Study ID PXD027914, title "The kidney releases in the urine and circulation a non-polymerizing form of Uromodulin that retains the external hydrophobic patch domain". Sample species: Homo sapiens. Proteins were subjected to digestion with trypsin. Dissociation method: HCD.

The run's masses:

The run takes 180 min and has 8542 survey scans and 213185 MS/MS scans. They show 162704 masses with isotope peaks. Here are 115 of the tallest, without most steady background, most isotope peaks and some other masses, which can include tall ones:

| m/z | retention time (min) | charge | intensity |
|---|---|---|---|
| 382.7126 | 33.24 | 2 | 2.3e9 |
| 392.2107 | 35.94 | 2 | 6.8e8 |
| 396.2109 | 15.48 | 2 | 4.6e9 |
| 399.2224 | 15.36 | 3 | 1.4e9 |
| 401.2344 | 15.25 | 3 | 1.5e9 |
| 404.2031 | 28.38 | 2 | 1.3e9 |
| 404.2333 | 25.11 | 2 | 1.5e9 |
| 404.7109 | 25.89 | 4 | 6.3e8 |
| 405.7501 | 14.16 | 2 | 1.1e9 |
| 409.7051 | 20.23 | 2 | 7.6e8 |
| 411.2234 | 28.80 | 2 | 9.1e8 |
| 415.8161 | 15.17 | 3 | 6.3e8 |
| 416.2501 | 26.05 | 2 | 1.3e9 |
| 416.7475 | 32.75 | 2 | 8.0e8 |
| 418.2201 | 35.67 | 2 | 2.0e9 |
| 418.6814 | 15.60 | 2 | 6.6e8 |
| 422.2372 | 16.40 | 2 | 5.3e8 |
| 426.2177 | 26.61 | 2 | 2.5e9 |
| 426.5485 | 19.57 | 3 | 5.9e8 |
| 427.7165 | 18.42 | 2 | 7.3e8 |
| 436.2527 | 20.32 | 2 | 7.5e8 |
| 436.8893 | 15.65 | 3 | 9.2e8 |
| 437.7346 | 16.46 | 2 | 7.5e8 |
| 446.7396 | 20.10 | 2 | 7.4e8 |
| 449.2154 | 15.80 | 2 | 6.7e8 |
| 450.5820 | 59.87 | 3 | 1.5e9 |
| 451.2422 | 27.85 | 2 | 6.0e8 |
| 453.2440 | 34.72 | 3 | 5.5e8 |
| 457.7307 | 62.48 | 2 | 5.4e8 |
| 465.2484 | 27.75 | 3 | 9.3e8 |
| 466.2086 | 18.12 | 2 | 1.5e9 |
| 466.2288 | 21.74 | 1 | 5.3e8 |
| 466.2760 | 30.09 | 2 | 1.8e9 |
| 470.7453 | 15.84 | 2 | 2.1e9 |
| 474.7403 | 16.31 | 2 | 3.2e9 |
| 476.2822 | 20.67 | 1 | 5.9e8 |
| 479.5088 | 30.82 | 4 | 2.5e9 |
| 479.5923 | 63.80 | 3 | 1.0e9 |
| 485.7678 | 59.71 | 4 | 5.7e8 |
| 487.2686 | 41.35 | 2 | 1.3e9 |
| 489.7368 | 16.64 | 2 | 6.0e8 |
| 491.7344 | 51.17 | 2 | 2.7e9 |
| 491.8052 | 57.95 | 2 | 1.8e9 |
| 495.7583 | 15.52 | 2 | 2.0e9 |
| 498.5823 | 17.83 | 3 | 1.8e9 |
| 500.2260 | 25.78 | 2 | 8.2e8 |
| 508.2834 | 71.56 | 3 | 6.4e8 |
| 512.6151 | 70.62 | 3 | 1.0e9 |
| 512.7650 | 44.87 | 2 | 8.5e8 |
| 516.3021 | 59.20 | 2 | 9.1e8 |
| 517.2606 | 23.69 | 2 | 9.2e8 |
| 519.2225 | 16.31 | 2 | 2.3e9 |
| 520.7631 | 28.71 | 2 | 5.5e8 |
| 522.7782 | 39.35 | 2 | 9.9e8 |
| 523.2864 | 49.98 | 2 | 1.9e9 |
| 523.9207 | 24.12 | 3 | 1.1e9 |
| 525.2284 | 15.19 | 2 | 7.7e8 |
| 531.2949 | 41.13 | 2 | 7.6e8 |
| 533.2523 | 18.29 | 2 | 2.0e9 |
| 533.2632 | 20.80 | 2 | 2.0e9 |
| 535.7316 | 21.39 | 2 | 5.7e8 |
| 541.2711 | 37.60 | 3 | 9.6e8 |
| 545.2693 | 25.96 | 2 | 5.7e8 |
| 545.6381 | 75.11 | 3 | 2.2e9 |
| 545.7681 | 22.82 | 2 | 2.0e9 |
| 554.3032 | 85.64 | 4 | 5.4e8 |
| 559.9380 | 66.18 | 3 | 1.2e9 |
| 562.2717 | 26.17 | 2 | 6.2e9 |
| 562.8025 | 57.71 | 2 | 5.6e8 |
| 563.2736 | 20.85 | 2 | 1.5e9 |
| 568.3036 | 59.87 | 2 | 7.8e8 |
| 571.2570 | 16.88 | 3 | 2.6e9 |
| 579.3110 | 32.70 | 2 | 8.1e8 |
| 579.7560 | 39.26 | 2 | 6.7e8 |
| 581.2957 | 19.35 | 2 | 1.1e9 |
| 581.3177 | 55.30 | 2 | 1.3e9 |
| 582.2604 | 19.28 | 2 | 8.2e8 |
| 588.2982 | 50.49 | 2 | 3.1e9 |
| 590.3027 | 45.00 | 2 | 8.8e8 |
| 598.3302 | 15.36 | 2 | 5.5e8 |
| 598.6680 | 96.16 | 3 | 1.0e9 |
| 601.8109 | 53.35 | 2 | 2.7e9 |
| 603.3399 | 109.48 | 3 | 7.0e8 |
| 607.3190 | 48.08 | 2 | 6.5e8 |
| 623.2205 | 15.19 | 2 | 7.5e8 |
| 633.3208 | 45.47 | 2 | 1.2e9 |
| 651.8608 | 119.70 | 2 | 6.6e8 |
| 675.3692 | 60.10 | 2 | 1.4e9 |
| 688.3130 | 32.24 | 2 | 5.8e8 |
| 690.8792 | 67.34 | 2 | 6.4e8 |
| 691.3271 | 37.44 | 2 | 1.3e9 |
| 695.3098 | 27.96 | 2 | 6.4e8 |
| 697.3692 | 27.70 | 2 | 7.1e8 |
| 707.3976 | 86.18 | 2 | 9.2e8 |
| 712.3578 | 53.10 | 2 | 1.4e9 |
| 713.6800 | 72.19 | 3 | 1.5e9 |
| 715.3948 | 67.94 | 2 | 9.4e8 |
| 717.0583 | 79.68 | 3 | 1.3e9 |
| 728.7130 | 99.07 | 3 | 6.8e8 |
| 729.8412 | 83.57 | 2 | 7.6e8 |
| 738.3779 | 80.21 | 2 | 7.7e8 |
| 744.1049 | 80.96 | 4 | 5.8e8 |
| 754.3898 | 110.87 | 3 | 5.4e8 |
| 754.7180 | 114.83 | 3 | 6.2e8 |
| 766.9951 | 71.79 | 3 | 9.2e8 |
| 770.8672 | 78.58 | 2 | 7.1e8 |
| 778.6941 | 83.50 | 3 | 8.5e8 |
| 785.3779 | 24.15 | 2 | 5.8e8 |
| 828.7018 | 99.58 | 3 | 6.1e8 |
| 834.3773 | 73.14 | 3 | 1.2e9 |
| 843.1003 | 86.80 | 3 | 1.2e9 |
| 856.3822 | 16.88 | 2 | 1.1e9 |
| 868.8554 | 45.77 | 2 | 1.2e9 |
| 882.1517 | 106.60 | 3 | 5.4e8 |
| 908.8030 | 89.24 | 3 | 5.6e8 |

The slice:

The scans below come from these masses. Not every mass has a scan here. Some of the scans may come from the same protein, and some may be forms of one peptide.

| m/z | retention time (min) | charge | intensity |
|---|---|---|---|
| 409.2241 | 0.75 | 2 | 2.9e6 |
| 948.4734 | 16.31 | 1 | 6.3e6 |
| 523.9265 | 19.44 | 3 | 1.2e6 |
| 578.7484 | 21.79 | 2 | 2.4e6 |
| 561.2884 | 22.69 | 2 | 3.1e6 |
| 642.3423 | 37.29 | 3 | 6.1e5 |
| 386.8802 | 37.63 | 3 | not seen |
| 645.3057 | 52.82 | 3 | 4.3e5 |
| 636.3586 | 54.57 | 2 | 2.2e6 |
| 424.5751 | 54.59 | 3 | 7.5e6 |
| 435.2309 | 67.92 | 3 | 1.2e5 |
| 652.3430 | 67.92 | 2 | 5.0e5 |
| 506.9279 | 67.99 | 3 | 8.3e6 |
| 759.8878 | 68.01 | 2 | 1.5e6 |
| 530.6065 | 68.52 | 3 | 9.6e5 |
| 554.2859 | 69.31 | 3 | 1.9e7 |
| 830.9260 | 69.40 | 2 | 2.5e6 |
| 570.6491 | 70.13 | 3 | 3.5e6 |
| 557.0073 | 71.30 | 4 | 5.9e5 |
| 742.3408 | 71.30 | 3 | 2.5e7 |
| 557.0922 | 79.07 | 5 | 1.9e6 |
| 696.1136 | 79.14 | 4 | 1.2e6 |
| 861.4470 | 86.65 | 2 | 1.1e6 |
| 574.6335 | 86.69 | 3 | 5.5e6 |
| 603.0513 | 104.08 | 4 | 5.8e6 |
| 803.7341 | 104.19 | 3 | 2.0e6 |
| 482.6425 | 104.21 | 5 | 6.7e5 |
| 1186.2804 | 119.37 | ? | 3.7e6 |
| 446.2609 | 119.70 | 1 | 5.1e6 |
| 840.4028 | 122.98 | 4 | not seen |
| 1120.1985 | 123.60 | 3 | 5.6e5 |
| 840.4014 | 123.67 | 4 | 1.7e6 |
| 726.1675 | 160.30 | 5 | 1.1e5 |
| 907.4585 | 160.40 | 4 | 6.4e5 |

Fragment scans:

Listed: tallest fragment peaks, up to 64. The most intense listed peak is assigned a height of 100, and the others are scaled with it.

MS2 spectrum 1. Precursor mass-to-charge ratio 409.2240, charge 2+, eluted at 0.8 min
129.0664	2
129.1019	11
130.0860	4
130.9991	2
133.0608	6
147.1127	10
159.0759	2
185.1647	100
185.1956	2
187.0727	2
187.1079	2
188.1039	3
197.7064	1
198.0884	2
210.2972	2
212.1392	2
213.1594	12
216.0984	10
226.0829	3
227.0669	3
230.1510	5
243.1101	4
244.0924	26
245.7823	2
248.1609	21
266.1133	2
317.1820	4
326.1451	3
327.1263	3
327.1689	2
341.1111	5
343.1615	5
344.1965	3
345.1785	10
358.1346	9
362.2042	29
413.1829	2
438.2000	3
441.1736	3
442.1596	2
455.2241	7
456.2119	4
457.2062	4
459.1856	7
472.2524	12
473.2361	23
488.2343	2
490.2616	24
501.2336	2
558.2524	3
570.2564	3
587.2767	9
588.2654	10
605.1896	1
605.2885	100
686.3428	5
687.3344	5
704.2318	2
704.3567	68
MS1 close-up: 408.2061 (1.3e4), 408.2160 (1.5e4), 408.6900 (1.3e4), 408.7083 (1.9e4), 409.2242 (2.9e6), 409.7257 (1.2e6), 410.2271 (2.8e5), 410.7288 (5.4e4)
Assignment: IVDQNTK, probability 99%
Source protein: Carboxypeptidase E (CPE, P16870)
Peak labels: 147.11 [y1] | 248.16 [y2] | 362.20 [y3] | 490.26 [y4] | 605.29 [y5] | 704.36 [y6] | 213.16 [b2] | 129.10 [y1-H2O] | 130.09 [y1-NH3] | 230.15 [y2-H2O] | 344.20 [y3-H2O] | 345.18 [y3-NH3] | 472.25 [y4-H2O] | 473.24 [y4-NH3] | 587.28 [y5-H2O] | 588.27 [y5-NH3] | 686.34 [y6-H2O] | 687.33 [y6-NH3] | 185.16 [a2] | 188.10 [int(NT-CO)] | 198.09 [int(NT-H2O)] | 216.10 [int(NT)] | 243.11 [int(QN)] | 244.09 [int(DQ)] | 343.16 [int(VDQ)] | 358.13 [int(DQN)] | 457.21 [int(VDQN)] | 459.19 [int(DQNT)]

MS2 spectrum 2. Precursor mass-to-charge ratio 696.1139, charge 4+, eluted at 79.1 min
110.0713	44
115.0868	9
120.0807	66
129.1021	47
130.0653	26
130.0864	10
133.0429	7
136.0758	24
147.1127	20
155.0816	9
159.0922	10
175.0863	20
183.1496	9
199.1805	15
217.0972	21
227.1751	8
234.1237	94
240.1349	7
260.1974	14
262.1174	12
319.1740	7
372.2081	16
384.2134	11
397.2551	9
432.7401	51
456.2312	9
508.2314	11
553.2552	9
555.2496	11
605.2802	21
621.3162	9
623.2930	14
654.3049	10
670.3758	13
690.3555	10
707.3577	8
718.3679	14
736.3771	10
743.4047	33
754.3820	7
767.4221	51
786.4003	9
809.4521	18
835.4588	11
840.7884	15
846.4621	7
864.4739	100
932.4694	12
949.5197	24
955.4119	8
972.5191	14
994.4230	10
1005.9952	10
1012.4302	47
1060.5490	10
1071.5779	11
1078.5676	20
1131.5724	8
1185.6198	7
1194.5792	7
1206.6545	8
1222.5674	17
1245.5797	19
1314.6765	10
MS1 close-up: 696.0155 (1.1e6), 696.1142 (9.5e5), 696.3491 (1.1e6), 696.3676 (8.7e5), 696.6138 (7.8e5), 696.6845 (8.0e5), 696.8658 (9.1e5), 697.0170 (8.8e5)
Assignment: NFPDLDRIVYVNEKEGGPNNHLLK, probability 90%
Source protein: Carboxypeptidase E (CPE, P16870)
Peak labels: 147.11 [y1] | 260.20 [y2] | 949.52 [y9] | 1078.57 [y10] | 1206.65 [y11] | 840.79 [y22 3+] | 262.12 [b2] | 129.10 [y1-H2O] | 130.09 [y1-NH3] | 1060.55 [y10-H2O] | 1314.68 [b11-H2O] | 234.12 [a2] | 110.07 [H immonium] | 120.08 [F immonium] | 136.08 [Y immonium]
Probably co-isolated: MGNLHTWDGPLPPSWHIK/3 at m/z 696.01, with 397.26 [y3] | 553.26 [b5] | 654.30 [b6] | 767.42 [y6] | 864.47 [y7] | 955.41 [b8] | 1012.43 [b9] | 1222.57 [b11]

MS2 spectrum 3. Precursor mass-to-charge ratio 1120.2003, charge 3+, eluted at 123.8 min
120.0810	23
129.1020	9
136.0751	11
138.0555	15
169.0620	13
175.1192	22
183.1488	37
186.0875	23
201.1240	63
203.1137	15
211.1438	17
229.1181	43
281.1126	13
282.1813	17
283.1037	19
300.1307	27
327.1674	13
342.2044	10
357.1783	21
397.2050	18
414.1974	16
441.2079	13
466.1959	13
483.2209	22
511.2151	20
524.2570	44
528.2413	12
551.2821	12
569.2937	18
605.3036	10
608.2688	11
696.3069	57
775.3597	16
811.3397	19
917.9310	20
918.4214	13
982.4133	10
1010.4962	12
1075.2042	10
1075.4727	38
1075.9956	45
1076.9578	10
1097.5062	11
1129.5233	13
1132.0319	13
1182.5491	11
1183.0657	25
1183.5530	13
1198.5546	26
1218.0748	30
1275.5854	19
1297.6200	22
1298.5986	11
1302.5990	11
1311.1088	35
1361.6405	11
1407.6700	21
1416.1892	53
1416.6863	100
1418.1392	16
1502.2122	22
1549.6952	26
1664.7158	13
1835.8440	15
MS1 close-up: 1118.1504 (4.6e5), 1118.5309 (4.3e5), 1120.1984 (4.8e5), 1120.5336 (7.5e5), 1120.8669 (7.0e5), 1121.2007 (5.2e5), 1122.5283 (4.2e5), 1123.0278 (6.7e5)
Assignment: DLQGNPIAN[Deamidated]ATISVEGIDHDVTSAKDGDYWR, probability 90%
Source protein: Carboxypeptidase E (CPE, P16870)
Peak labels: 175.12 [y1] | 524.26 [y3] | 696.31 [y5] | 811.34 [y6] | 1097.51 [y9] | 1198.55 [y10] | 1297.62 [y11] | 1549.70 [y13] | 775.36 [y13 2+] | 1664.72 [y14] | 917.93 [y16 2+] | 1075.47 [y19 2+] | 1132.03 [y20 2+] | 1182.55 [y21 2+] | 1218.07 [y22 2+] | 1275.59 [y23 2+] | 1311.11 [y24 2+] | 1416.19 [y26 2+] | 229.12 [b2] | 357.18 [b3] | 414.20 [b4] | 528.24 [b5] | 1302.60 [y24-NH3 2+] | 1407.67 [y26-NH3 2+] | 511.22 [b5-NH3] | 608.27 [b6-NH3] | 201.12 [a2] | 183.15 [int(PI-CO)] | 186.09 [int(QG)] | 211.14 [int(PI)] | 282.18 [int(PIA)] | 300.13 [int(QGN)] | 397.21 [int(PIAN[Deamidated])] | 569.29 [int(PIAN[Deamidated]AT)] | 136.08 [Y immonium] | 1416.69 [y26 2+ 13C]

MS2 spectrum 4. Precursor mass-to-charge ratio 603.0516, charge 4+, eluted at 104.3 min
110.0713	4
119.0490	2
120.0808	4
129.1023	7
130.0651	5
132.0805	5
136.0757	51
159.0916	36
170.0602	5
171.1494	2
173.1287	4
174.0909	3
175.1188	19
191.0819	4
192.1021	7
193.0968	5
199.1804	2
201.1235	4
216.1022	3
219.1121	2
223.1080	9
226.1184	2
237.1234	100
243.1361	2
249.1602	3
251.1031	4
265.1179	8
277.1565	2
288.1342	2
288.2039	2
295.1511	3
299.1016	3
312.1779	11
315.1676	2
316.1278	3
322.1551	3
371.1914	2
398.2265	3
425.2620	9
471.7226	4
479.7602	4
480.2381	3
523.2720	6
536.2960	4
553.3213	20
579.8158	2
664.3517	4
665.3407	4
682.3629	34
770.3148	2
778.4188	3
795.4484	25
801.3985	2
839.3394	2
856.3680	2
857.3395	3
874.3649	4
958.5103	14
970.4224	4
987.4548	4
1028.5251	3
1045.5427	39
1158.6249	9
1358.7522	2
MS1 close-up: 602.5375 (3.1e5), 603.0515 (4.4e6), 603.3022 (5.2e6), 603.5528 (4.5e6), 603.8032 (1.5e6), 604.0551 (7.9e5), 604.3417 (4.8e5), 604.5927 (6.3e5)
Assignment: TYWEDNKNSLISYLEQIHR, probability 99%
Source protein: Carboxypeptidase E (CPE, P16870)
Peak labels: 175.12 [y1] | 312.18 [y2] | 425.26 [y3] | 553.32 [y4] | 682.36 [y5] | 795.45 [y6] | 398.23 [y6 2+] | 958.51 [y7] | 479.76 [y7 2+] | 1045.54 [y8] | 523.27 [y8 2+] | 1158.62 [y9] | 579.82 [y9 2+] | 1358.75 [y11] | 265.12 [b2] | 295.15 [y2-NH3] | 536.30 [y4-NH3] | 664.35 [y5-H2O] | 665.34 [y5-NH3] | 778.42 [y6-NH3] | 1028.53 [y8-NH3] | 237.12 [a2] | 173.13 [int(SL-CO)] | 201.12 [int(SL)] | 223.11 [int(SY-CO)] | 243.14 [int(LE)] | 249.16 [int(YL-CO)] | 251.10 [int(SY)] | 277.16 [int(YL)] | 288.13 [int(WE-CO)] | 315.17 [int(NSL)] | 316.13 [int(WE)] | 371.19 [int(LEQ)] | 110.07 [H immonium] | 136.08 [Y immonium] | 159.09 [W immonium]

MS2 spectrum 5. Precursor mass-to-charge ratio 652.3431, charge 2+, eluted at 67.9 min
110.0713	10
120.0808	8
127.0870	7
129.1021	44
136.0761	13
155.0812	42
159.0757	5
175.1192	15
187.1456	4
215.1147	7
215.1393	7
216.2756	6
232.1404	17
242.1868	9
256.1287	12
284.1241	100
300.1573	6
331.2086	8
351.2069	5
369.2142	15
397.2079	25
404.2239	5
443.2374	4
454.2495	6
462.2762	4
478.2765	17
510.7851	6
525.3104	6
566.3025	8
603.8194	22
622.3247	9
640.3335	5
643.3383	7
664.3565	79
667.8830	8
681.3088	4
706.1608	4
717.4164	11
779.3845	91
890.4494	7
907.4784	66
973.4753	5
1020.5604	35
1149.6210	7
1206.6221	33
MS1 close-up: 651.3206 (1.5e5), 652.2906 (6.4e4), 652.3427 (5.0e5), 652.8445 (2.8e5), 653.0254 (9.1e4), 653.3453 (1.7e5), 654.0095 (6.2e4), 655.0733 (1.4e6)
Assignment: PGELKDWFVGR, probability 99%
Source protein: Carboxypeptidase E (CPE, P16870)
Peak labels: 175.12 [y1] | 232.14 [y2] | 331.21 [y3] | 478.28 [y4] | 664.36 [y5] | 779.38 [y6] | 907.48 [y7] | 1020.56 [y8] | 510.79 [y8 2+] | 1206.62 [y10] | 603.82 [y10 2+] | 155.08 [b2] | 284.12 [b3] | 397.21 [b4] | 640.33 [b6] | 973.48 [b8] | 215.11 [y2-NH3] | 890.45 [y7-NH3] | 566.30 [y9-H2O 2+] | 622.32 [b6-H2O] | 127.09 [a2] | 256.13 [a3] | 369.21 [a4] | 643.34 [p-H2O 2+] | 242.19 [int(LK)] | 300.16 [int(GEL)] | 120.08 [F immonium]

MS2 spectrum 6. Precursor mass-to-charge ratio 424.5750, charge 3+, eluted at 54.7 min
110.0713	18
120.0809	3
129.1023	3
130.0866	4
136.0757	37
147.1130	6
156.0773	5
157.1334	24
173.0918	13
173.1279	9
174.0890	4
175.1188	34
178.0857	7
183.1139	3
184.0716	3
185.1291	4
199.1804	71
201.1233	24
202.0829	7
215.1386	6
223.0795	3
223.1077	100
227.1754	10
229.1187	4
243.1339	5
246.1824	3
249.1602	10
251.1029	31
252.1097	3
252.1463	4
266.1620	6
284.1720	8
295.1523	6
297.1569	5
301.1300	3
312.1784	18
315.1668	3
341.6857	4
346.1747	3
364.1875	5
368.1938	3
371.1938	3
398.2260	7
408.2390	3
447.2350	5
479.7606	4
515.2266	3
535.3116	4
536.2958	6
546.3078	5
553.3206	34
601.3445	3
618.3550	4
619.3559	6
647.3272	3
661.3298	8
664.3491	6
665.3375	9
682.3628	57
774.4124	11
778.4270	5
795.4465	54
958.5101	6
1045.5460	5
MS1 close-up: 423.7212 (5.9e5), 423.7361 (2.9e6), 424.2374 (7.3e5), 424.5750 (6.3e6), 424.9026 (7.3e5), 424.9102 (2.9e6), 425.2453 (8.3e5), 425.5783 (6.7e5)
Compared with scan 4, this peptide measures about 1137.47 Da lighter. Shared peaks include that scan's y2, y4, y5, y6, y6 2+, y7, y7 2+ and y8.
Assignment: LISYLEQIHR, probability 99%
Source protein: Carboxypeptidase E (CPE, P16870)
Peak labels: 175.12 [y1] | 312.18 [y2] | 553.32 [y4] | 682.36 [y5] | 341.69 [y5 2+] | 795.45 [y6] | 398.23 [y6 2+] | 958.51 [y7] | 479.76 [y7 2+] | 1045.55 [y8] | 227.18 [b2] | 295.15 [y2-NH3] | 408.24 [y3-NH3] | 535.31 [y4-H2O] | 536.30 [y4-NH3] | 664.35 [y5-H2O] | 665.34 [y5-NH3] | 778.43 [y6-NH3] | 199.18 [a2] | 173.13 [int(IS-CO)] | 183.11 [int(IS-H2O)] | 201.12 [int(IS)] | 215.14 [int(LE-CO)] | 223.11 [int(SY-CO)] | 243.13 [int(LE)] | 251.10 [int(SY)] | 346.17 [int(ISY-H2O)] | 364.19 [int(ISY)] | 371.19 [int(LEQ)] | 110.07 [H immonium] | 136.08 [Y immonium]

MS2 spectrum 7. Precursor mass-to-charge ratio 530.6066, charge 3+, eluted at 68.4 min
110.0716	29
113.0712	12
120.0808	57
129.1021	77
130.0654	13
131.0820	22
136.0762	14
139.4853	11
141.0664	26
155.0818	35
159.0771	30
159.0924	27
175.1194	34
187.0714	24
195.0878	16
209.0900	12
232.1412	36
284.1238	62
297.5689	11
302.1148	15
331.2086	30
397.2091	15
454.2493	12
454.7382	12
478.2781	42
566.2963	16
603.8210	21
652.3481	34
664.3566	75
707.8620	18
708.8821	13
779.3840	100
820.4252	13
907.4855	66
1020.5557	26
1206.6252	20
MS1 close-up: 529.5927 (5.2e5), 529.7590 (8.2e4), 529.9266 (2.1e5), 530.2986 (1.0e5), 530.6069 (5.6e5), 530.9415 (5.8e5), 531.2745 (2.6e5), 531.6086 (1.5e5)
Compared with scan 5, the neutral mass is about 286.13 Da heavier. Shared peaks include that scan's y3, y4, y5, y6, y7, y8, y10 and y10 2+.
Assignment: ASQPGELKDWFVGR, probability 99%
Source protein: Carboxypeptidase E (CPE, P16870)
Peak labels: 175.12 [y1] | 232.14 [y2] | 331.21 [y3] | 478.28 [y4] | 664.36 [y5] | 779.38 [y6] | 907.49 [y7] | 454.25 [y7 2+] | 1020.56 [y8] | 1206.63 [y10] | 603.82 [y10 2+] | 652.35 [y11 2+] | 159.08 [b2] | 566.30 [y9-H2O 2+] | 707.86 [y12-NH3 2+] | 141.07 [b2-H2O] | 397.21 [b8-H2O 2+] | 131.08 [a2] | 155.08 [int(PG)] | 187.07 [int(GE)] | 284.12 [int(PGE)] | 302.11 [int(DW)] | 120.08 [F immonium] | 159.09 [W immonium]

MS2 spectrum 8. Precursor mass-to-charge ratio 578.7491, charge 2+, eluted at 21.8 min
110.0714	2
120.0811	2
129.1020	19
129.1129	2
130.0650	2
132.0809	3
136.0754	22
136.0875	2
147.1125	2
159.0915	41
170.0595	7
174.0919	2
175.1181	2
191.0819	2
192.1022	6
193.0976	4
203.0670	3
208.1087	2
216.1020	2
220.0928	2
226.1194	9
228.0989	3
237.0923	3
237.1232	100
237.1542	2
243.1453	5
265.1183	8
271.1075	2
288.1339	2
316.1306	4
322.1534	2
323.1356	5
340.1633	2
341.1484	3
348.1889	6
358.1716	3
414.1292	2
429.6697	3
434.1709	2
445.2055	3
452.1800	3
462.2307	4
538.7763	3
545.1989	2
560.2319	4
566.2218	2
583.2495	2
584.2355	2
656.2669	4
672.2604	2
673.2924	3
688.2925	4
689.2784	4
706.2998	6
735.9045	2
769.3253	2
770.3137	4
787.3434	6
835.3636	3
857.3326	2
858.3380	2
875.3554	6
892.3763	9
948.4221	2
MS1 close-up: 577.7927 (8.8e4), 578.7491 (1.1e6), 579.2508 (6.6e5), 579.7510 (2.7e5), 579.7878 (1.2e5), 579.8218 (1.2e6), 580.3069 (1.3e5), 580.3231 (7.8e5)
Assignment: TYWEDNKNS, probability 99%
Source protein: Carboxypeptidase E (CPE, P16870)
Peak labels: 220.09 [y2] | 348.19 [y3] | 462.23 [y4] | 706.30 [y6] | 892.38 [y7] | 265.12 [b2] | 203.07 [y2-NH3] | 445.21 [y4-NH3] | 560.23 [y5-NH3] | 688.29 [y6-H2O] | 689.28 [y6-NH3] | 875.36 [y7-NH3] | 237.12 [a2] | 243.15 [int(NK)] | 288.13 [int(WE-CO)] | 316.13 [int(WE)] | 358.17 [int(DNK)] | 545.20 [int(WEDN)] | 136.08 [Y immonium] | 159.09 [W immonium]

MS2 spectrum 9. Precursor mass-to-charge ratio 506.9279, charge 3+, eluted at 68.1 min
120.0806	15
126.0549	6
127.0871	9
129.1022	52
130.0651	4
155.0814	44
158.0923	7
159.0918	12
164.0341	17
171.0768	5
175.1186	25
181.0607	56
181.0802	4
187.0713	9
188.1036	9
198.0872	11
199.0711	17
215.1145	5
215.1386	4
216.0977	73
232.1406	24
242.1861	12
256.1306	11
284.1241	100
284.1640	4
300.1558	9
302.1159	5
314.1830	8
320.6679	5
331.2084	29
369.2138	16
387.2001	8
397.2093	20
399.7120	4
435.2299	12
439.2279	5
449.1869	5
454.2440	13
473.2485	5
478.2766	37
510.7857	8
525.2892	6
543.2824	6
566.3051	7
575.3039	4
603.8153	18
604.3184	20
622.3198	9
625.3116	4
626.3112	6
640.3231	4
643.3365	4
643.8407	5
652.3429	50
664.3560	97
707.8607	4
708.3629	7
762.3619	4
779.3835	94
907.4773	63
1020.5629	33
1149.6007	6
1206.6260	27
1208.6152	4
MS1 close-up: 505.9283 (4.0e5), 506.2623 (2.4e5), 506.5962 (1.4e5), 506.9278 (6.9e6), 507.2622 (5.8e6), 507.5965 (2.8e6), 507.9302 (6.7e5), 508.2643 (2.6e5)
Against scan 7, the neutral mass is about 71.04 Da lighter. The peaks in common include scan 7's y5, y6, y7, y7 2+, y8, y10, y10 2+ and y11 2+.
Assignment: SQPGELKDWFVGR, probability 99%
Source protein: Carboxypeptidase E (CPE, P16870)
Peak labels: 175.12 [y1] | 232.14 [y2] | 331.21 [y3] | 478.28 [y4] | 664.36 [y5] | 779.38 [y6] | 907.48 [y7] | 454.24 [y7 2+] | 1020.56 [y8] | 510.79 [y8 2+] | 1149.60 [y9] | 575.30 [y9 2+] | 1206.63 [y10] | 603.82 [y10 2+] | 652.34 [y11 2+] | 435.23 [y11 3+] | 216.10 [b2] | 158.09 [y1-NH3] | 215.11 [y2-NH3] | 314.18 [y3-NH3] | 762.36 [y6-NH3] | 566.31 [y9-H2O 2+] | 643.34 [y11-H2O 2+] | 707.86 [y12-NH3 2+] | 198.09 [b2-H2O] | 199.07 [b2-NH3] | 188.10 [a2] | 127.09 [int(PG-CO)] | 155.08 [int(PG)] | 187.07 [int(GE)] | 242.19 [int(LK)] | 284.12 [int(PGE)] | 300.16 [int(GEL)] | 302.12 [int(DW)] | 397.21 [int(PGEL)] | 120.08 [F immonium] | 159.09 [W immonium] | 604.32 [y10 2+ 13C] | 643.84 [y11-H2O 2+ 13C] | 708.36 [y12-NH3 2+ 13C]

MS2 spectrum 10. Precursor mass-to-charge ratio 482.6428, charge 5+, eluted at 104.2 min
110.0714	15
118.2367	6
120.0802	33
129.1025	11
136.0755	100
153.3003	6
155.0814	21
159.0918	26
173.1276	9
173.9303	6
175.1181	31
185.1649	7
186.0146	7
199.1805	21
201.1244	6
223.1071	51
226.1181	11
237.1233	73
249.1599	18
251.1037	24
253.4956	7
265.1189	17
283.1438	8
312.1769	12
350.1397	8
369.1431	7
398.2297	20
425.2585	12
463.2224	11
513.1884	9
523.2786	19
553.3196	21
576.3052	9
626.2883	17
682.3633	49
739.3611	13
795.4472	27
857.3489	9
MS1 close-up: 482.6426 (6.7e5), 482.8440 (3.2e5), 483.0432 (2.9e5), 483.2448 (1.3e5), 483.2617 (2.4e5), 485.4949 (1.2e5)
The same neutral mass as scan 4, in a different charge state and at about the same time. Shared peaks include that scan's y1, y2, y3, y4, y5, y6, y6 2+ and y8 2+.
Assignment: TYWEDNKNSLISYLEQIHR, probability 99%
Source protein: Carboxypeptidase E (CPE, P16870)
Peak labels: 175.12 [y1] | 312.18 [y2] | 425.26 [y3] | 553.32 [y4] | 682.36 [y5] | 795.45 [y6] | 398.23 [y6 2+] | 523.28 [y8 2+] | 265.12 [b2] | 626.29 [b10 2+] | 237.12 [a2] | 173.13 [int(SL-CO)] | 201.12 [int(SL)] | 223.11 [int(SY-CO)] | 251.10 [int(SY)] | 110.07 [H immonium] | 136.08 [Y immonium] | 159.09 [W immonium]

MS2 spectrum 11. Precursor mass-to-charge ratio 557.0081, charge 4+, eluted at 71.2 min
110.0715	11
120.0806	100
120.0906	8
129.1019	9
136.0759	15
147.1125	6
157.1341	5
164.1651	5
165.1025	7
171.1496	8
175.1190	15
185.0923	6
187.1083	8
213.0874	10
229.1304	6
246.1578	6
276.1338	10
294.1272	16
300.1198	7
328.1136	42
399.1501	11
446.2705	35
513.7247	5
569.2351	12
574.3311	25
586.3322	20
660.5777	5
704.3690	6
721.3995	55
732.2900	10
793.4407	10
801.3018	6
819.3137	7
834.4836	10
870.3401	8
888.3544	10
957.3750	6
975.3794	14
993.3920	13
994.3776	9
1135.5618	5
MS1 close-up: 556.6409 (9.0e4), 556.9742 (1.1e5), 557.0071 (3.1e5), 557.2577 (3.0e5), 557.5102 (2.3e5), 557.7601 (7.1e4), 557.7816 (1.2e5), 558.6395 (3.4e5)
Assignment: SGSAHEYSSSPDDAIFQSLAR, probability 99%
Source protein: Carboxypeptidase E (CPE, P16870)
Peak labels: 175.12 [y1] | 246.16 [y2] | 446.27 [y4] | 574.33 [y5] | 721.40 [y6] | 834.48 [y7] | 1135.56 [y10] | 569.24 [b6] | 732.29 [b7] | 819.31 [b8] | 993.39 [b10] | 229.13 [y2-NH3] | 704.37 [y6-NH3] | 801.30 [b8-H2O] | 888.35 [b9-H2O] | 975.38 [b10-H2O] | 185.09 [int(SP)] | 213.09 [int(PD)] | 276.13 [int(FQ)] | 300.12 [int(SPD)] | 328.11 [int(PDD)] | 399.15 [int(PDDA)] | 110.07 [H immonium] | 120.08 [F immonium] | 136.08 [Y immonium]

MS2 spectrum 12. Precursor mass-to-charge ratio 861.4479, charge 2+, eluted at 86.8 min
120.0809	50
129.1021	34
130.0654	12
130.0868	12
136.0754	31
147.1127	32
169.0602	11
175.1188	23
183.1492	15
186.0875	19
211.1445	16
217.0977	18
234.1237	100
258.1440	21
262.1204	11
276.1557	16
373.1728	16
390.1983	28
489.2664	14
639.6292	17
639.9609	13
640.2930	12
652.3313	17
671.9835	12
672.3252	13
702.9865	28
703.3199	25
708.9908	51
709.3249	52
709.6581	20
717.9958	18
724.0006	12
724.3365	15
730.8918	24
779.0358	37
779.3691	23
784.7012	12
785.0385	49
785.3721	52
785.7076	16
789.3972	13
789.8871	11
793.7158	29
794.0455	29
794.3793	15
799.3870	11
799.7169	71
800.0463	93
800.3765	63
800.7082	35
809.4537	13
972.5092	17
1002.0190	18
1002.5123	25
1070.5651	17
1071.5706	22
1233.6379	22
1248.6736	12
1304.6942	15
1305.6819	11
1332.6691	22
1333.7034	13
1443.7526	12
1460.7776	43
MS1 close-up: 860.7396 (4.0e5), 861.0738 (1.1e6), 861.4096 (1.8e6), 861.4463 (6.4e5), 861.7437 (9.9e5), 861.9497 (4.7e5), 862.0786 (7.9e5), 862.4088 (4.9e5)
Assignment: NFPDLDRIVYVNEK, probability 99%
Source protein: Carboxypeptidase E (CPE, P16870)
Peak labels: 147.11 [y1] | 276.16 [y2] | 390.20 [y3] | 489.27 [y4] | 652.33 [y5] | 1460.78 [y12] | 730.89 [y12 2+] | 262.12 [b2] | 1070.57 [b9] | 1233.64 [b10] | 129.10 [y1-H2O] | 130.09 [y1-NH3] | 258.14 [y2-H2O] | 373.17 [y3-NH3] | 1443.75 [y12-NH3] | 234.12 [a2] | 120.08 [F immonium] | 136.08 [Y immonium] | 1071.57 [b9 13C]

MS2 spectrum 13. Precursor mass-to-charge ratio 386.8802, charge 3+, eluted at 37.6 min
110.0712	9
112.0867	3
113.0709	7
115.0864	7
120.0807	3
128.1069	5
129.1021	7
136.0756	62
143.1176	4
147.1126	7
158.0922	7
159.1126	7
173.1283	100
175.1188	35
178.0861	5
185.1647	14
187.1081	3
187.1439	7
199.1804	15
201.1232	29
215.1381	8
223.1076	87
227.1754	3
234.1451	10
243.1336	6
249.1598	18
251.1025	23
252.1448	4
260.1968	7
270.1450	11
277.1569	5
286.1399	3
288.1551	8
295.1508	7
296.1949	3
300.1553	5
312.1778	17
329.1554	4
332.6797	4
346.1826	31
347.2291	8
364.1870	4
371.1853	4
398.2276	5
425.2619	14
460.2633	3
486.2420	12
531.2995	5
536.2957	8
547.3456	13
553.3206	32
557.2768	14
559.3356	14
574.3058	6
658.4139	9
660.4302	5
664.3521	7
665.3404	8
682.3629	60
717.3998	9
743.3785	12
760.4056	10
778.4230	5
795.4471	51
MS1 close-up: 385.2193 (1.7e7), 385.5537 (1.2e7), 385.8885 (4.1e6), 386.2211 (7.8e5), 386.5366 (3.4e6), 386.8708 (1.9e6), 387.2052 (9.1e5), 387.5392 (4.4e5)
Relative to scan 6, the neutral mass is about 113.08 Da lighter. The peaks in common include that scan's y1, y2, y4, y5, y6 and y6 2+.
Assignment: ISYLEQIHR, probability 99%
Source protein: Carboxypeptidase E (CPE, P16870)
Peak labels: 175.12 [y1] | 312.18 [y2] | 425.26 [y3] | 553.32 [y4] | 682.36 [y5] | 795.45 [y6] | 398.23 [y6 2+] | 201.12 [b2] | 364.19 [b3] | 158.09 [y1-NH3] | 295.15 [y2-NH3] | 536.30 [y4-NH3] | 664.35 [y5-H2O] | 665.34 [y5-NH3] | 332.68 [y5-H2O 2+] | 778.42 [y6-NH3] | 173.13 [a2] | 215.14 [int(LE-CO)] | 223.11 [int(SY-CO)] | 243.13 [int(LE)] | 249.16 [int(YL-CO)] | 251.10 [int(SY)] | 277.16 [int(YL)] | 110.07 [H immonium] | 112.09 [R-NH3 immonium] | 136.08 [Y immonium]

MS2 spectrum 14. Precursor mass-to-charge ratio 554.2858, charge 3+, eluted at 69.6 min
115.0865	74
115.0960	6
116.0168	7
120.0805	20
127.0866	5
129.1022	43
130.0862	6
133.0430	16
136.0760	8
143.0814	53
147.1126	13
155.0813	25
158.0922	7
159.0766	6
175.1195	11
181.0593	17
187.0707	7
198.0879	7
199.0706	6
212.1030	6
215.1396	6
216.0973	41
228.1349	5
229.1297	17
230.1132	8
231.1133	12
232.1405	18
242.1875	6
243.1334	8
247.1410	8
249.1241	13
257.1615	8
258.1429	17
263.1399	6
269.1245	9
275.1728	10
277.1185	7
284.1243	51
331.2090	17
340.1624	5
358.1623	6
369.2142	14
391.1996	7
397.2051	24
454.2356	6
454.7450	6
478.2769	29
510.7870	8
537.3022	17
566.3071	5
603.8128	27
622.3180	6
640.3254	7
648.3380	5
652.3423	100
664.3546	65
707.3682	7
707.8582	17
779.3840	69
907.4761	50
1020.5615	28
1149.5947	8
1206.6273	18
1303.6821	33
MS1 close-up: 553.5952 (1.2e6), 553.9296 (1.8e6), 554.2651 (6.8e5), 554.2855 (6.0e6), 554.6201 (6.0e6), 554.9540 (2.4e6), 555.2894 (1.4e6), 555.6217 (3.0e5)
Compared with scan 7, this peptide measures about 71.04 Da heavier. The peaks in common include that scan's y4, y5, y6, y7, y8, y10, y10 2+ and y11 2+. Shifted by that mass: scan 7's b2 to 230.11 (b3 here).
Assignment: AASQPGELKDWFVGR, probability 99%
Source protein: Carboxypeptidase E (CPE, P16870)
Peak labels: 175.12 [y1] | 232.14 [y2] | 331.21 [y3] | 478.28 [y4] | 664.35 [y5] | 779.38 [y6] | 907.48 [y7] | 1020.56 [y8] | 510.79 [y8 2+] | 1149.59 [y9] | 1206.63 [y10] | 603.81 [y10 2+] | 1303.68 [y11] | 652.34 [y11 2+] | 143.08 [b2] | 230.11 [b3] | 158.09 [y1-NH3] | 707.37 [y12-H2O 2+] | 707.86 [y12-NH3 2+] | 212.10 [b3-H2O] | 340.16 [b4-H2O] | 115.09 [a2] | 127.09 [int(PG-CO)] | 155.08 [int(PG)] | 159.08 [int(AS)] | 187.07 [int(GE)] | 198.09 [int(SQ-H2O)] | 215.14 [int(EL-CO)] | 216.10 [int(SQ)] | 242.19 [int(LK)] | 243.13 [int(EL)] | 284.12 [int(PGE)] | 397.21 [int(PGEL)] | 640.33 [int(PGELKD)] | 120.08 [F immonium]

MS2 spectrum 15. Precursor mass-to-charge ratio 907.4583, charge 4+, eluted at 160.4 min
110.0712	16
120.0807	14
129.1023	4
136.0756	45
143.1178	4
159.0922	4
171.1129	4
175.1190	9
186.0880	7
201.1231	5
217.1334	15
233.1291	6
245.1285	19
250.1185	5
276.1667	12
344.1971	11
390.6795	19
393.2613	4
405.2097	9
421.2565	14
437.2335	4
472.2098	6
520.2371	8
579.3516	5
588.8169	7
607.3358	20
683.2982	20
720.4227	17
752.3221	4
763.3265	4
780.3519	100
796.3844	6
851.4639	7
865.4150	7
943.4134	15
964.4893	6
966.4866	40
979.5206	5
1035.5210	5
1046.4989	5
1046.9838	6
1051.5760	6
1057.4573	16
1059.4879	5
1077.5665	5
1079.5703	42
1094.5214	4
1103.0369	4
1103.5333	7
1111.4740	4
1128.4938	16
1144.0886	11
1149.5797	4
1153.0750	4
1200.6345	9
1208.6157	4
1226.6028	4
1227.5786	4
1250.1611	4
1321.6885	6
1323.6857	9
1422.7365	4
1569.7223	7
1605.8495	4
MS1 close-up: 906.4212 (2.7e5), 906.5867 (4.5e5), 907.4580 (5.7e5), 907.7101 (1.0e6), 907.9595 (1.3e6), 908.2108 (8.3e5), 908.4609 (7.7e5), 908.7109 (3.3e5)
Assignment: AVIHWIMDIPFVLSANLHGGDLVANYPYDETR, probability 99%
Source protein: Carboxypeptidase E (CPE, P16870)
Peak labels: 175.12 [y1] | 276.17 [y2] | 405.21 [y3] | 520.24 [y4] | 683.30 [y5] | 780.35 [y6] | 390.68 [y6 2+] | 943.41 [y7] | 472.21 [y7 2+] | 1057.46 [y8] | 1128.49 [y9] | 1227.58 [y10] | 1569.72 [y14] | 1046.50 [y19 2+] | 1103.04 [y20 2+] | 171.11 [b2] | 421.26 [b4] | 607.34 [b5] | 720.42 [b6] | 851.46 [b7] | 966.49 [b8] | 1079.57 [b9] | 588.82 [b10 2+] | 1323.69 [b11] | 1144.09 [b21 2+] | 1200.63 [b22 2+] | 1250.16 [b23 2+] | 763.33 [y6-NH3] | 1111.47 [y9-NH3] | 1094.52 [y20-NH3 2+] | 1077.57 [b20-H2O 2+] | 143.12 [a2] | 393.26 [a4] | 1051.58 [a9] | 186.09 [int(AN)] | 201.12 [int(LS)] | 217.13 [int(PF-CO)] | 245.13 [int(PF)] | 344.20 [int(PFV)] | 110.07 [H immonium] | 120.08 [F immonium] | 136.08 [Y immonium] | 159.09 [W immonium] | 1103.53 [y20 2+ 13C]

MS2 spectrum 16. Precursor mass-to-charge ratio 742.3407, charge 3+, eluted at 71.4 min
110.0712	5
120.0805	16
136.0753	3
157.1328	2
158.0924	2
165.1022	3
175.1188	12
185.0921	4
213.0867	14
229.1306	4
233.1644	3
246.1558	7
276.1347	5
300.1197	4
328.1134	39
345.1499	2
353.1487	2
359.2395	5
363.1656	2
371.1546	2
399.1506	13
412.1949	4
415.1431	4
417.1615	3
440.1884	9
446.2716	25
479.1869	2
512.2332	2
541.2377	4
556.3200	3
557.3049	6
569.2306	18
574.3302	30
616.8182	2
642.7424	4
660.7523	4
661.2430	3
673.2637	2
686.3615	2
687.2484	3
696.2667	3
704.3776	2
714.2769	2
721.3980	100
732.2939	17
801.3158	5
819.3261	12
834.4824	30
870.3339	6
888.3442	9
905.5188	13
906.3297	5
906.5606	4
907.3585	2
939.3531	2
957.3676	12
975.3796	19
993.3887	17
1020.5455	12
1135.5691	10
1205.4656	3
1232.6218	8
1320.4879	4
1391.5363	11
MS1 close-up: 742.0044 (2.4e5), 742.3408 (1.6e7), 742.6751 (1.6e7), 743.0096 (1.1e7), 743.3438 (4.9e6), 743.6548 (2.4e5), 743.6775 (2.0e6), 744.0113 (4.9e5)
The same neutral mass as scan 11, at another charge and at about the same time. Recurring here: that scan's b10, y1, y2, y4, y5, y6, y7 and y10.
Assignment: SGSAHEYSSSPDDAIFQSLAR, probability 99%
Source protein: Carboxypeptidase E (CPE, P16870)
Peak labels: 175.12 [y1] | 246.16 [y2] | 359.24 [y3] | 446.27 [y4] | 574.33 [y5] | 721.40 [y6] | 834.48 [y7] | 905.52 [y8] | 1020.55 [y9] | 1135.57 [y10] | 1232.62 [y11] | 616.82 [y11 2+] | 440.19 [b5] | 569.23 [b6] | 732.29 [b7] | 819.33 [b8] | 993.39 [b10] | 1205.47 [b12] | 1320.49 [b13] | 660.75 [b13 2+] | 1391.54 [b14] | 696.27 [b14 2+] | 158.09 [y1-NH3] | 229.13 [y2-NH3] | 556.32 [y5-H2O] | 557.30 [y5-NH3] | 704.38 [y6-NH3] | 714.28 [b7-H2O] | 801.32 [b8-H2O] | 888.34 [b9-H2O] | 975.38 [b10-H2O] | 412.19 [a5] | 541.24 [a6] | 185.09 [int(SP)] | 213.09 [int(PD)] | 276.13 [int(FQ)] | 300.12 [int(SPD)] | 328.11 [int(PDD)] | 363.17 [int(FQS)] | 399.15 [int(PDDA)] | 415.14 [int(SPDD)] | 512.23 [int(PDDAI)] | 110.07 [H immonium] | 120.08 [F immonium] | 136.08 [Y immonium]

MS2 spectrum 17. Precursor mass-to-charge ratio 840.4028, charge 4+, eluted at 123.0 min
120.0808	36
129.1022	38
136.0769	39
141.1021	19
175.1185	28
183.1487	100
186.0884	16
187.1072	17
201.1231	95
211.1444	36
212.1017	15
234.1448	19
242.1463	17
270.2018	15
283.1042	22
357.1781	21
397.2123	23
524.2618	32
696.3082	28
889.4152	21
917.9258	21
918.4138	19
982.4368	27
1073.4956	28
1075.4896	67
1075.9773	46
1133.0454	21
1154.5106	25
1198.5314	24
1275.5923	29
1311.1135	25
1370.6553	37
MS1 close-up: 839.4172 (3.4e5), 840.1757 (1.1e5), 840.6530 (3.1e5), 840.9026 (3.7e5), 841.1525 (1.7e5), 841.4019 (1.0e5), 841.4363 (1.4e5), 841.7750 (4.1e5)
The same neutral mass as scan 3, at another charge. Recurring here: scan 3's y1, y3, y5, y10, y16 2+, y19 2+, y23 2+ and y24 2+.
Assignment: DLQGNPIAN[Deamidated]ATISVEGIDHDVTSAKDGDYWR, probability 75% or DLQGN[Deamidated]PIANATISVEGIDHDVTSAKDGDYWR, probability 5% or DLQGNPIANATISVEGIDHDVTSAKDGDYWR as its M+1 isotope, probability 5%
The extra dalton could be deamidation or an isotope peak.
Source protein: Carboxypeptidase E (CPE, P16870)
Peak labels under the best match: 175.12 [y1] | 524.26 [y3] | 696.31 [y5] | 1198.53 [y10] | 889.42 [y15 2+] | 917.93 [y16 2+] | 982.44 [y17 2+] | 1075.49 [y19 2+] | 1275.59 [y23 2+] | 1311.11 [y24 2+] | 357.18 [b3] | 201.12 [a2] | 183.15 [int(PI-CO)] | 186.09 [int(QG)] | 187.11 [int(SV)] | 211.14 [int(PI)] | 212.10 [int(NP)] | 136.08 [Y immonium]

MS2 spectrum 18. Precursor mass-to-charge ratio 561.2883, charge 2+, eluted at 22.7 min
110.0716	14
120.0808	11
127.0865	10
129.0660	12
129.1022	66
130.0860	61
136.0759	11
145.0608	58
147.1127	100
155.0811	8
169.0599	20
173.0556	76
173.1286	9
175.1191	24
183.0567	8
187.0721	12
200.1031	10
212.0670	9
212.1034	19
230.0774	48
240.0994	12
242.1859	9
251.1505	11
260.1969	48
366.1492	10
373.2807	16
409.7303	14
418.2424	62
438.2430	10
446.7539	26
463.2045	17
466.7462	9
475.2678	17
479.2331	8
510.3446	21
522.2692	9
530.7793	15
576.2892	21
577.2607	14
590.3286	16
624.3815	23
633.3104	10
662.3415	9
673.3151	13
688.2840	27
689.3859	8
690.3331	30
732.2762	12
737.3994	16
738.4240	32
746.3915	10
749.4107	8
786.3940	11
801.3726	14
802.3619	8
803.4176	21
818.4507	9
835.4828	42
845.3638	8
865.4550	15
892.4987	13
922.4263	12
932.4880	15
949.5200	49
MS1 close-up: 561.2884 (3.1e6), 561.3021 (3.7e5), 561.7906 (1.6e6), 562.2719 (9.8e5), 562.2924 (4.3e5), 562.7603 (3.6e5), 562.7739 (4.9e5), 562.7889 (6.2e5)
Compared with scan 2, this peptide measures about 1659.86 Da lighter. The peaks in common include that scan's y1, y2 and y9.
Assignment: [Carbamyl]-EGGPNNHLLK, probability 90%
Source protein: Carboxypeptidase E (CPE, P16870)
Peak labels: 147.11 [y1] | 260.20 [y2] | 373.28 [y3] | 510.34 [y4] | 624.38 [y5] | 738.42 [y6] | 835.48 [y7] | 418.24 [y7 2+] | 892.50 [y8] | 446.75 [y8 2+] | 949.52 [y9] | 475.27 [y9 2+] | 173.06 [b1] | 230.08 [b2] | 129.10 [y1-H2O] | 130.09 [y1-NH3] | 242.19 [y2-H2O] | 818.45 [y7-NH3] | 409.73 [y7-NH3 2+] | 438.24 [y8-NH3 2+] | 932.49 [y9-NH3] | 466.75 [y9-NH3 2+] | 212.07 [b2-H2O] | 732.28 [b7-NH3] | 366.15 [b7-H2O 2+] | 479.23 [b9-H2O 2+] | 145.06 [a1] | 127.09 [int(GP-CO)] | 155.08 [int(GP)] | 212.10 [int(PN)] | 251.15 [int(HL)] | 463.20 [int(PNNH)] | 576.29 [int(PNNHL)] | 110.07 [H immonium]

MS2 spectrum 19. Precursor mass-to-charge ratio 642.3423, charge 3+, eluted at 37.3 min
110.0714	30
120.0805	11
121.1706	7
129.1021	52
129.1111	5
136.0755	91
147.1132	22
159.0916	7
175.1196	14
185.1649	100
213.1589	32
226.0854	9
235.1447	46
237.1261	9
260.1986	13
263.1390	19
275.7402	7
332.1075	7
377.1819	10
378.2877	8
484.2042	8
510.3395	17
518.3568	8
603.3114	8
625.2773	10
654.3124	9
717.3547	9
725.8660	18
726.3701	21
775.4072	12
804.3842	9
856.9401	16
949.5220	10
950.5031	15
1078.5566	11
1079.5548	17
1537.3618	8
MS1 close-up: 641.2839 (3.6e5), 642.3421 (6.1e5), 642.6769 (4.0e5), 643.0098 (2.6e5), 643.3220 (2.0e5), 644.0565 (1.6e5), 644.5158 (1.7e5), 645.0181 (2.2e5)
Compared with scan 18, the neutral mass is about 803.44 Da heavier. Recurring here: scan 18's y1, y2 and y4.
Assignment: IVYVNEKEGGPNN[Deamidated]HLLK, probability 65% or IVYVNEKEGGPN[Deamidated]NHLLK, probability 25%
Positional isomers that this scan does not fully resolve.
Source protein: Carboxypeptidase E (CPE, P16870)
Peak labels under the best match: 147.11 [y1] | 260.20 [y2] | 510.34 [y4] | 950.50 [y9] | 1079.55 [y10] | 725.87 [y13 2+] | 775.41 [y14 2+] | 856.94 [y15 2+] | 213.16 [b2] | 129.10 [y1-H2O] | 717.35 [y13-NH3 2+] | 185.16 [a2] | 235.14 [int(VY-CO)] | 263.14 [int(VY)] | 377.18 [int(YVN)] | 110.07 [H immonium] | 136.08 [Y immonium] | 726.37 [y13 2+ 13C]

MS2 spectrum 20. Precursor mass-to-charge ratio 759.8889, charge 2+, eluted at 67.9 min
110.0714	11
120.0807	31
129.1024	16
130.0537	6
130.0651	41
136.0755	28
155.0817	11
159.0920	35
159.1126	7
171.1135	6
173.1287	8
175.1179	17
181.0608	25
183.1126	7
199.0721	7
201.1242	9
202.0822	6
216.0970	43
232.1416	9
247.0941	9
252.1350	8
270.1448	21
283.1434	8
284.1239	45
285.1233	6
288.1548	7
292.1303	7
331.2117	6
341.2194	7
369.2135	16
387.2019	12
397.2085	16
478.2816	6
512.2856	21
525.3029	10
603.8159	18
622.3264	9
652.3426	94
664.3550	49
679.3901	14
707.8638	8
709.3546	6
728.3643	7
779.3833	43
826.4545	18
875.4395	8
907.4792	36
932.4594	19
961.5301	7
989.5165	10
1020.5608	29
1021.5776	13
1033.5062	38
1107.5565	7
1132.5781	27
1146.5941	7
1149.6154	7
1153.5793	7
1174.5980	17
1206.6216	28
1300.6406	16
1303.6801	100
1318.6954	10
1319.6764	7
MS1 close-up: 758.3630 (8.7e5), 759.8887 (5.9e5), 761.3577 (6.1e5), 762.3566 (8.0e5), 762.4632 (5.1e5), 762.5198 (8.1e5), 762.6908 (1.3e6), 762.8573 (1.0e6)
The same neutral mass as scan 9, in a different charge state and at about the same time. The peaks in common include that scan's y5, y6, y7, y8, y9, y10, y10 2+ and y11 2+.
Assignment: SQPGELKDWFVGR, probability 99%
Source protein: Carboxypeptidase E (CPE, P16870)
Peak labels: 175.12 [y1] | 232.14 [y2] | 331.21 [y3] | 478.28 [y4] | 664.36 [y5] | 779.38 [y6] | 907.48 [y7] | 1020.56 [y8] | 1149.62 [y9] | 1206.62 [y10] | 603.82 [y10 2+] | 1303.68 [y11] | 652.34 [y11 2+] | 216.10 [b2] | 1132.58 [y9-NH3] | 707.86 [y12-NH3 2+] | 199.07 [b2-NH3] | 155.08 [int(PG)] | 284.12 [int(PGE)] | 397.21 [int(PGEL)] | 525.30 [int(PGELK)] | 120.08 [F immonium] | 159.09 [W immonium]

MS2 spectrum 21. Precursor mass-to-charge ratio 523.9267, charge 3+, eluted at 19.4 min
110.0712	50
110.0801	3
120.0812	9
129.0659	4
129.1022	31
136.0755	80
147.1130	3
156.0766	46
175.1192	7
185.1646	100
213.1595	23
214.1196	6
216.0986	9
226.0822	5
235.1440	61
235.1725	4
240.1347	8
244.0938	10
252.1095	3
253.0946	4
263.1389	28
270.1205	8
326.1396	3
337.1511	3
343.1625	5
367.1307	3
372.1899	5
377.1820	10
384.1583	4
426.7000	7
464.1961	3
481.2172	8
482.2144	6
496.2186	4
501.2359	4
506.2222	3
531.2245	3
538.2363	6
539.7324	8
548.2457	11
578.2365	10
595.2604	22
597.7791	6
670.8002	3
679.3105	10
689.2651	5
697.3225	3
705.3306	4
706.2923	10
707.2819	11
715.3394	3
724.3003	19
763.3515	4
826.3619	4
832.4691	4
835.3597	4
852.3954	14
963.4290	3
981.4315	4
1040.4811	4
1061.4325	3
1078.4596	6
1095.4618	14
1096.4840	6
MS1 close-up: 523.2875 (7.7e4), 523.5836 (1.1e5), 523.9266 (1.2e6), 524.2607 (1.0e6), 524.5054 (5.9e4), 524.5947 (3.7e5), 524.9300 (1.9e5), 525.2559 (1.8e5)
Assignment: IVYVNEKEGGPNNH, probability 99%
Source protein: Carboxypeptidase E (CPE, P16870)
Peak labels: 156.08 [y1] | 270.12 [y2] | 384.16 [y3] | 481.22 [y4] | 538.24 [y5] | 595.26 [y6] | 724.30 [y7] | 852.40 [y8] | 426.70 [y8 2+] | 981.43 [y9] | 1095.46 [y10] | 548.25 [y10 2+] | 597.78 [y11 2+] | 679.31 [y12 2+] | 213.16 [b2] | 252.11 [y2-H2O] | 253.09 [y2-NH3] | 367.13 [y3-NH3] | 464.20 [y4-NH3] | 578.24 [y6-NH3] | 706.29 [y7-H2O] | 707.28 [y7-NH3] | 835.36 [y8-NH3] | 963.43 [y9-H2O] | 482.21 [y9-H2O 2+] | 1078.46 [y10-NH3] | 539.73 [y10-NH3 2+] | 670.80 [y12-NH3 2+] | 185.16 [a2] | 214.12 [int(VN)] | 216.10 [int(NE-CO)] | 226.08 [int(NE-H2O)] | 235.14 [int(VY-CO)] | 244.09 [int(NE)] | 263.14 [int(VY)] | 343.16 [int(VNE)] | 372.19 [int(NEK)] | 377.18 [int(YVN)] | 506.22 [int(YVNE)] | 110.07 [H immonium] | 136.08 [Y immonium]

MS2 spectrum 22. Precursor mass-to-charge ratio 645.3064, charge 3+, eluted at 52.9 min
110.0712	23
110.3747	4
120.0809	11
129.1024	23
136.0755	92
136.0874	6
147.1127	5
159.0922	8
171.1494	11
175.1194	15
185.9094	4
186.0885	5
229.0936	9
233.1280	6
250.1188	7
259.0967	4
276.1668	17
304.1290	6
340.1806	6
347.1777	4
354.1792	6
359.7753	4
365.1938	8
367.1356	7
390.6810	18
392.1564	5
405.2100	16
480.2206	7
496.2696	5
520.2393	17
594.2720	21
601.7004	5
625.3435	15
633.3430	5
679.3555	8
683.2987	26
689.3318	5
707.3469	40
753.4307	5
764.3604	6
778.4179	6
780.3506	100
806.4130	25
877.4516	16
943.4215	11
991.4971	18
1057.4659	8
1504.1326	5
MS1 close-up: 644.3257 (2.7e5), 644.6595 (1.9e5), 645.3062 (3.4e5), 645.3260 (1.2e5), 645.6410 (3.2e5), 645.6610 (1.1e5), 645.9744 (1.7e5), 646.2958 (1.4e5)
Compared with scan 15, this peptide measures about 1692.91 Da lighter. The peaks in common include scan 15's y2, y3, y4, y5, y6, y6 2+, y7 and y8. Shifted by that mass, divided by the ion's charge: scan 15's b22 2+ to 354.18 (b7 2+ here).
Assignment: NLHGGDLVANYPYDETR, probability 99%
Source protein: Carboxypeptidase E (CPE, P16870)
Peak labels: 175.12 [y1] | 276.17 [y2] | 405.21 [y3] | 520.24 [y4] | 683.30 [y5] | 780.35 [y6] | 390.68 [y6 2+] | 943.42 [y7] | 1057.47 [y8] | 365.19 [b3] | 594.27 [b6] | 707.35 [b7] | 354.18 [b7 2+] | 806.41 [b8] | 877.45 [b9] | 991.50 [b10] | 347.18 [b3-H2O] | 689.33 [b7-H2O] | 679.36 [a7] | 778.42 [a8] | 186.09 [int(AN)] | 367.14 [int(HGGD)] | 110.07 [H immonium] | 136.08 [Y immonium]

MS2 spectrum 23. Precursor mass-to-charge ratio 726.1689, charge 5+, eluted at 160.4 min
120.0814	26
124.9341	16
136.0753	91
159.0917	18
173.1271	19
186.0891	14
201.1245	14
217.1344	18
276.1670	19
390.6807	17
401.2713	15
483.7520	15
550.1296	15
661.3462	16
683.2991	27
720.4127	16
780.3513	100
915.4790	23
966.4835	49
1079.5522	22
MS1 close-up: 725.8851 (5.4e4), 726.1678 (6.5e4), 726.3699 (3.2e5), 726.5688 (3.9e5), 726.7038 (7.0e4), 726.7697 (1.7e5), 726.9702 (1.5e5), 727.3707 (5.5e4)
Same neutral mass as scan 15, in a different charge state and at about the same time. Recurring here: scan 15's b6, b8, b9, y2, y5, y6 and y6 2+.
Assignment: AVIHWIMDIPFVLSANLHGGDLVANYPYDETR, probability 60%
Source protein: Carboxypeptidase E (CPE, P16870), if the peptide is right
Peak labels: 276.17 [y2] | 683.30 [y5] | 780.35 [y6] | 390.68 [y6 2+] | 720.41 [b6] | 966.48 [b8] | 483.75 [b8 2+] | 1079.55 [b9] | 173.13 [int(LS-CO)] | 186.09 [int(AN)] | 201.12 [int(LS)] | 120.08 [F immonium] | 136.08 [Y immonium] | 159.09 [W immonium]

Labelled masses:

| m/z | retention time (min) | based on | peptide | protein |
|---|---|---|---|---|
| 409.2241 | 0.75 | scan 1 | IVDQNTK | CPE |
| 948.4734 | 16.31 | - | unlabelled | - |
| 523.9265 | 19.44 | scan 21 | IVYVNEKEGGPNNH | CPE |
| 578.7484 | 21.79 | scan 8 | TYWEDNKNS | CPE |
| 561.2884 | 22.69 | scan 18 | [Carbamyl]-EGGPNNHLLK | CPE |
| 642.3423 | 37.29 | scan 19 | IVYVNEKEGGPNN[Deamidated]HLLK (site uncertain) | CPE |
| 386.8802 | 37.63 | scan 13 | ISYLEQIHR | CPE |
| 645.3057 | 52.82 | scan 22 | NLHGGDLVANYPYDETR | CPE |
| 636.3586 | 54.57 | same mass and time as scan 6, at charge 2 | LISYLEQIHR | CPE |
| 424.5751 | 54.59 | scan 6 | LISYLEQIHR | CPE |
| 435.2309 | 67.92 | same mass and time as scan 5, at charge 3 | PGELKDWFVGR | CPE |
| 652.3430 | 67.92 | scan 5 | PGELKDWFVGR | CPE |
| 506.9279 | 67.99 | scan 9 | SQPGELKDWFVGR | CPE |
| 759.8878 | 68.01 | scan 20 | SQPGELKDWFVGR | CPE |
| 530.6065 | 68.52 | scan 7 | ASQPGELKDWFVGR | CPE |
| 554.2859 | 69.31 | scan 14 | AASQPGELKDWFVGR | CPE |
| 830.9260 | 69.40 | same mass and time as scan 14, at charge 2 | AASQPGELKDWFVGR | CPE |
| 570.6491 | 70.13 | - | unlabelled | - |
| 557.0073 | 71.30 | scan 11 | SGSAHEYSSSPDDAIFQSLAR | CPE |
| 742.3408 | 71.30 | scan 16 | SGSAHEYSSSPDDAIFQSLAR | CPE |
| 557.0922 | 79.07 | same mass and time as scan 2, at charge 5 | NFPDLDRIVYVNEKEGGPNNHLLK | CPE |
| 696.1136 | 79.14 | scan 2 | NFPDLDRIVYVNEKEGGPNNHLLK | CPE |
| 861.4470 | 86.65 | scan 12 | NFPDLDRIVYVNEK | CPE |
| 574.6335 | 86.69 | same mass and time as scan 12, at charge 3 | NFPDLDRIVYVNEK | CPE |
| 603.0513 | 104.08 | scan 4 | TYWEDNKNSLISYLEQIHR | CPE |
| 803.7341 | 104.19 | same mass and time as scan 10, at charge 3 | TYWEDNKNSLISYLEQIHR | CPE |
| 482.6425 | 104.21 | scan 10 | TYWEDNKNSLISYLEQIHR | CPE |
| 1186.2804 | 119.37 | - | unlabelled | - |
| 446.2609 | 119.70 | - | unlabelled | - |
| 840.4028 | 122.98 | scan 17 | DLQGNPIAN[Deamidated]ATISVEGIDHDVTSAKDGDYWR (uncertain) | CPE |
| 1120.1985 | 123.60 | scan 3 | DLQGNPIAN[Deamidated]ATISVEGIDHDVTSAKDGDYWR | CPE |
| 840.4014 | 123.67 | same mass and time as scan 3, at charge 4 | DLQGNPIAN[Deamidated]ATISVEGIDHDVTSAKDGDYWR | CPE |
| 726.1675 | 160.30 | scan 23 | AVIHWIMDIPFVLSANLHGGDLVANYPYDETR (uncertain) | CPE, if the peptide is right |
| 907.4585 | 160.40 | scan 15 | AVIHWIMDIPFVLSANLHGGDLVANYPYDETR | CPE |

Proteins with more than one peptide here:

- Scans 1, 2, 3, 4, 5, 6, 7, 8, 9, 10, 11, 12, 13, 14, 15, 16, 17, 18, 19, 20, 21 and 22: 18 peptides of Carboxypeptidase E (CPE, P16870). These scans cover residues 165-179, 190-213, 218-224, 231-283, 356-374 and 382-412 of its 476 residues. Scan 23 may belong here too.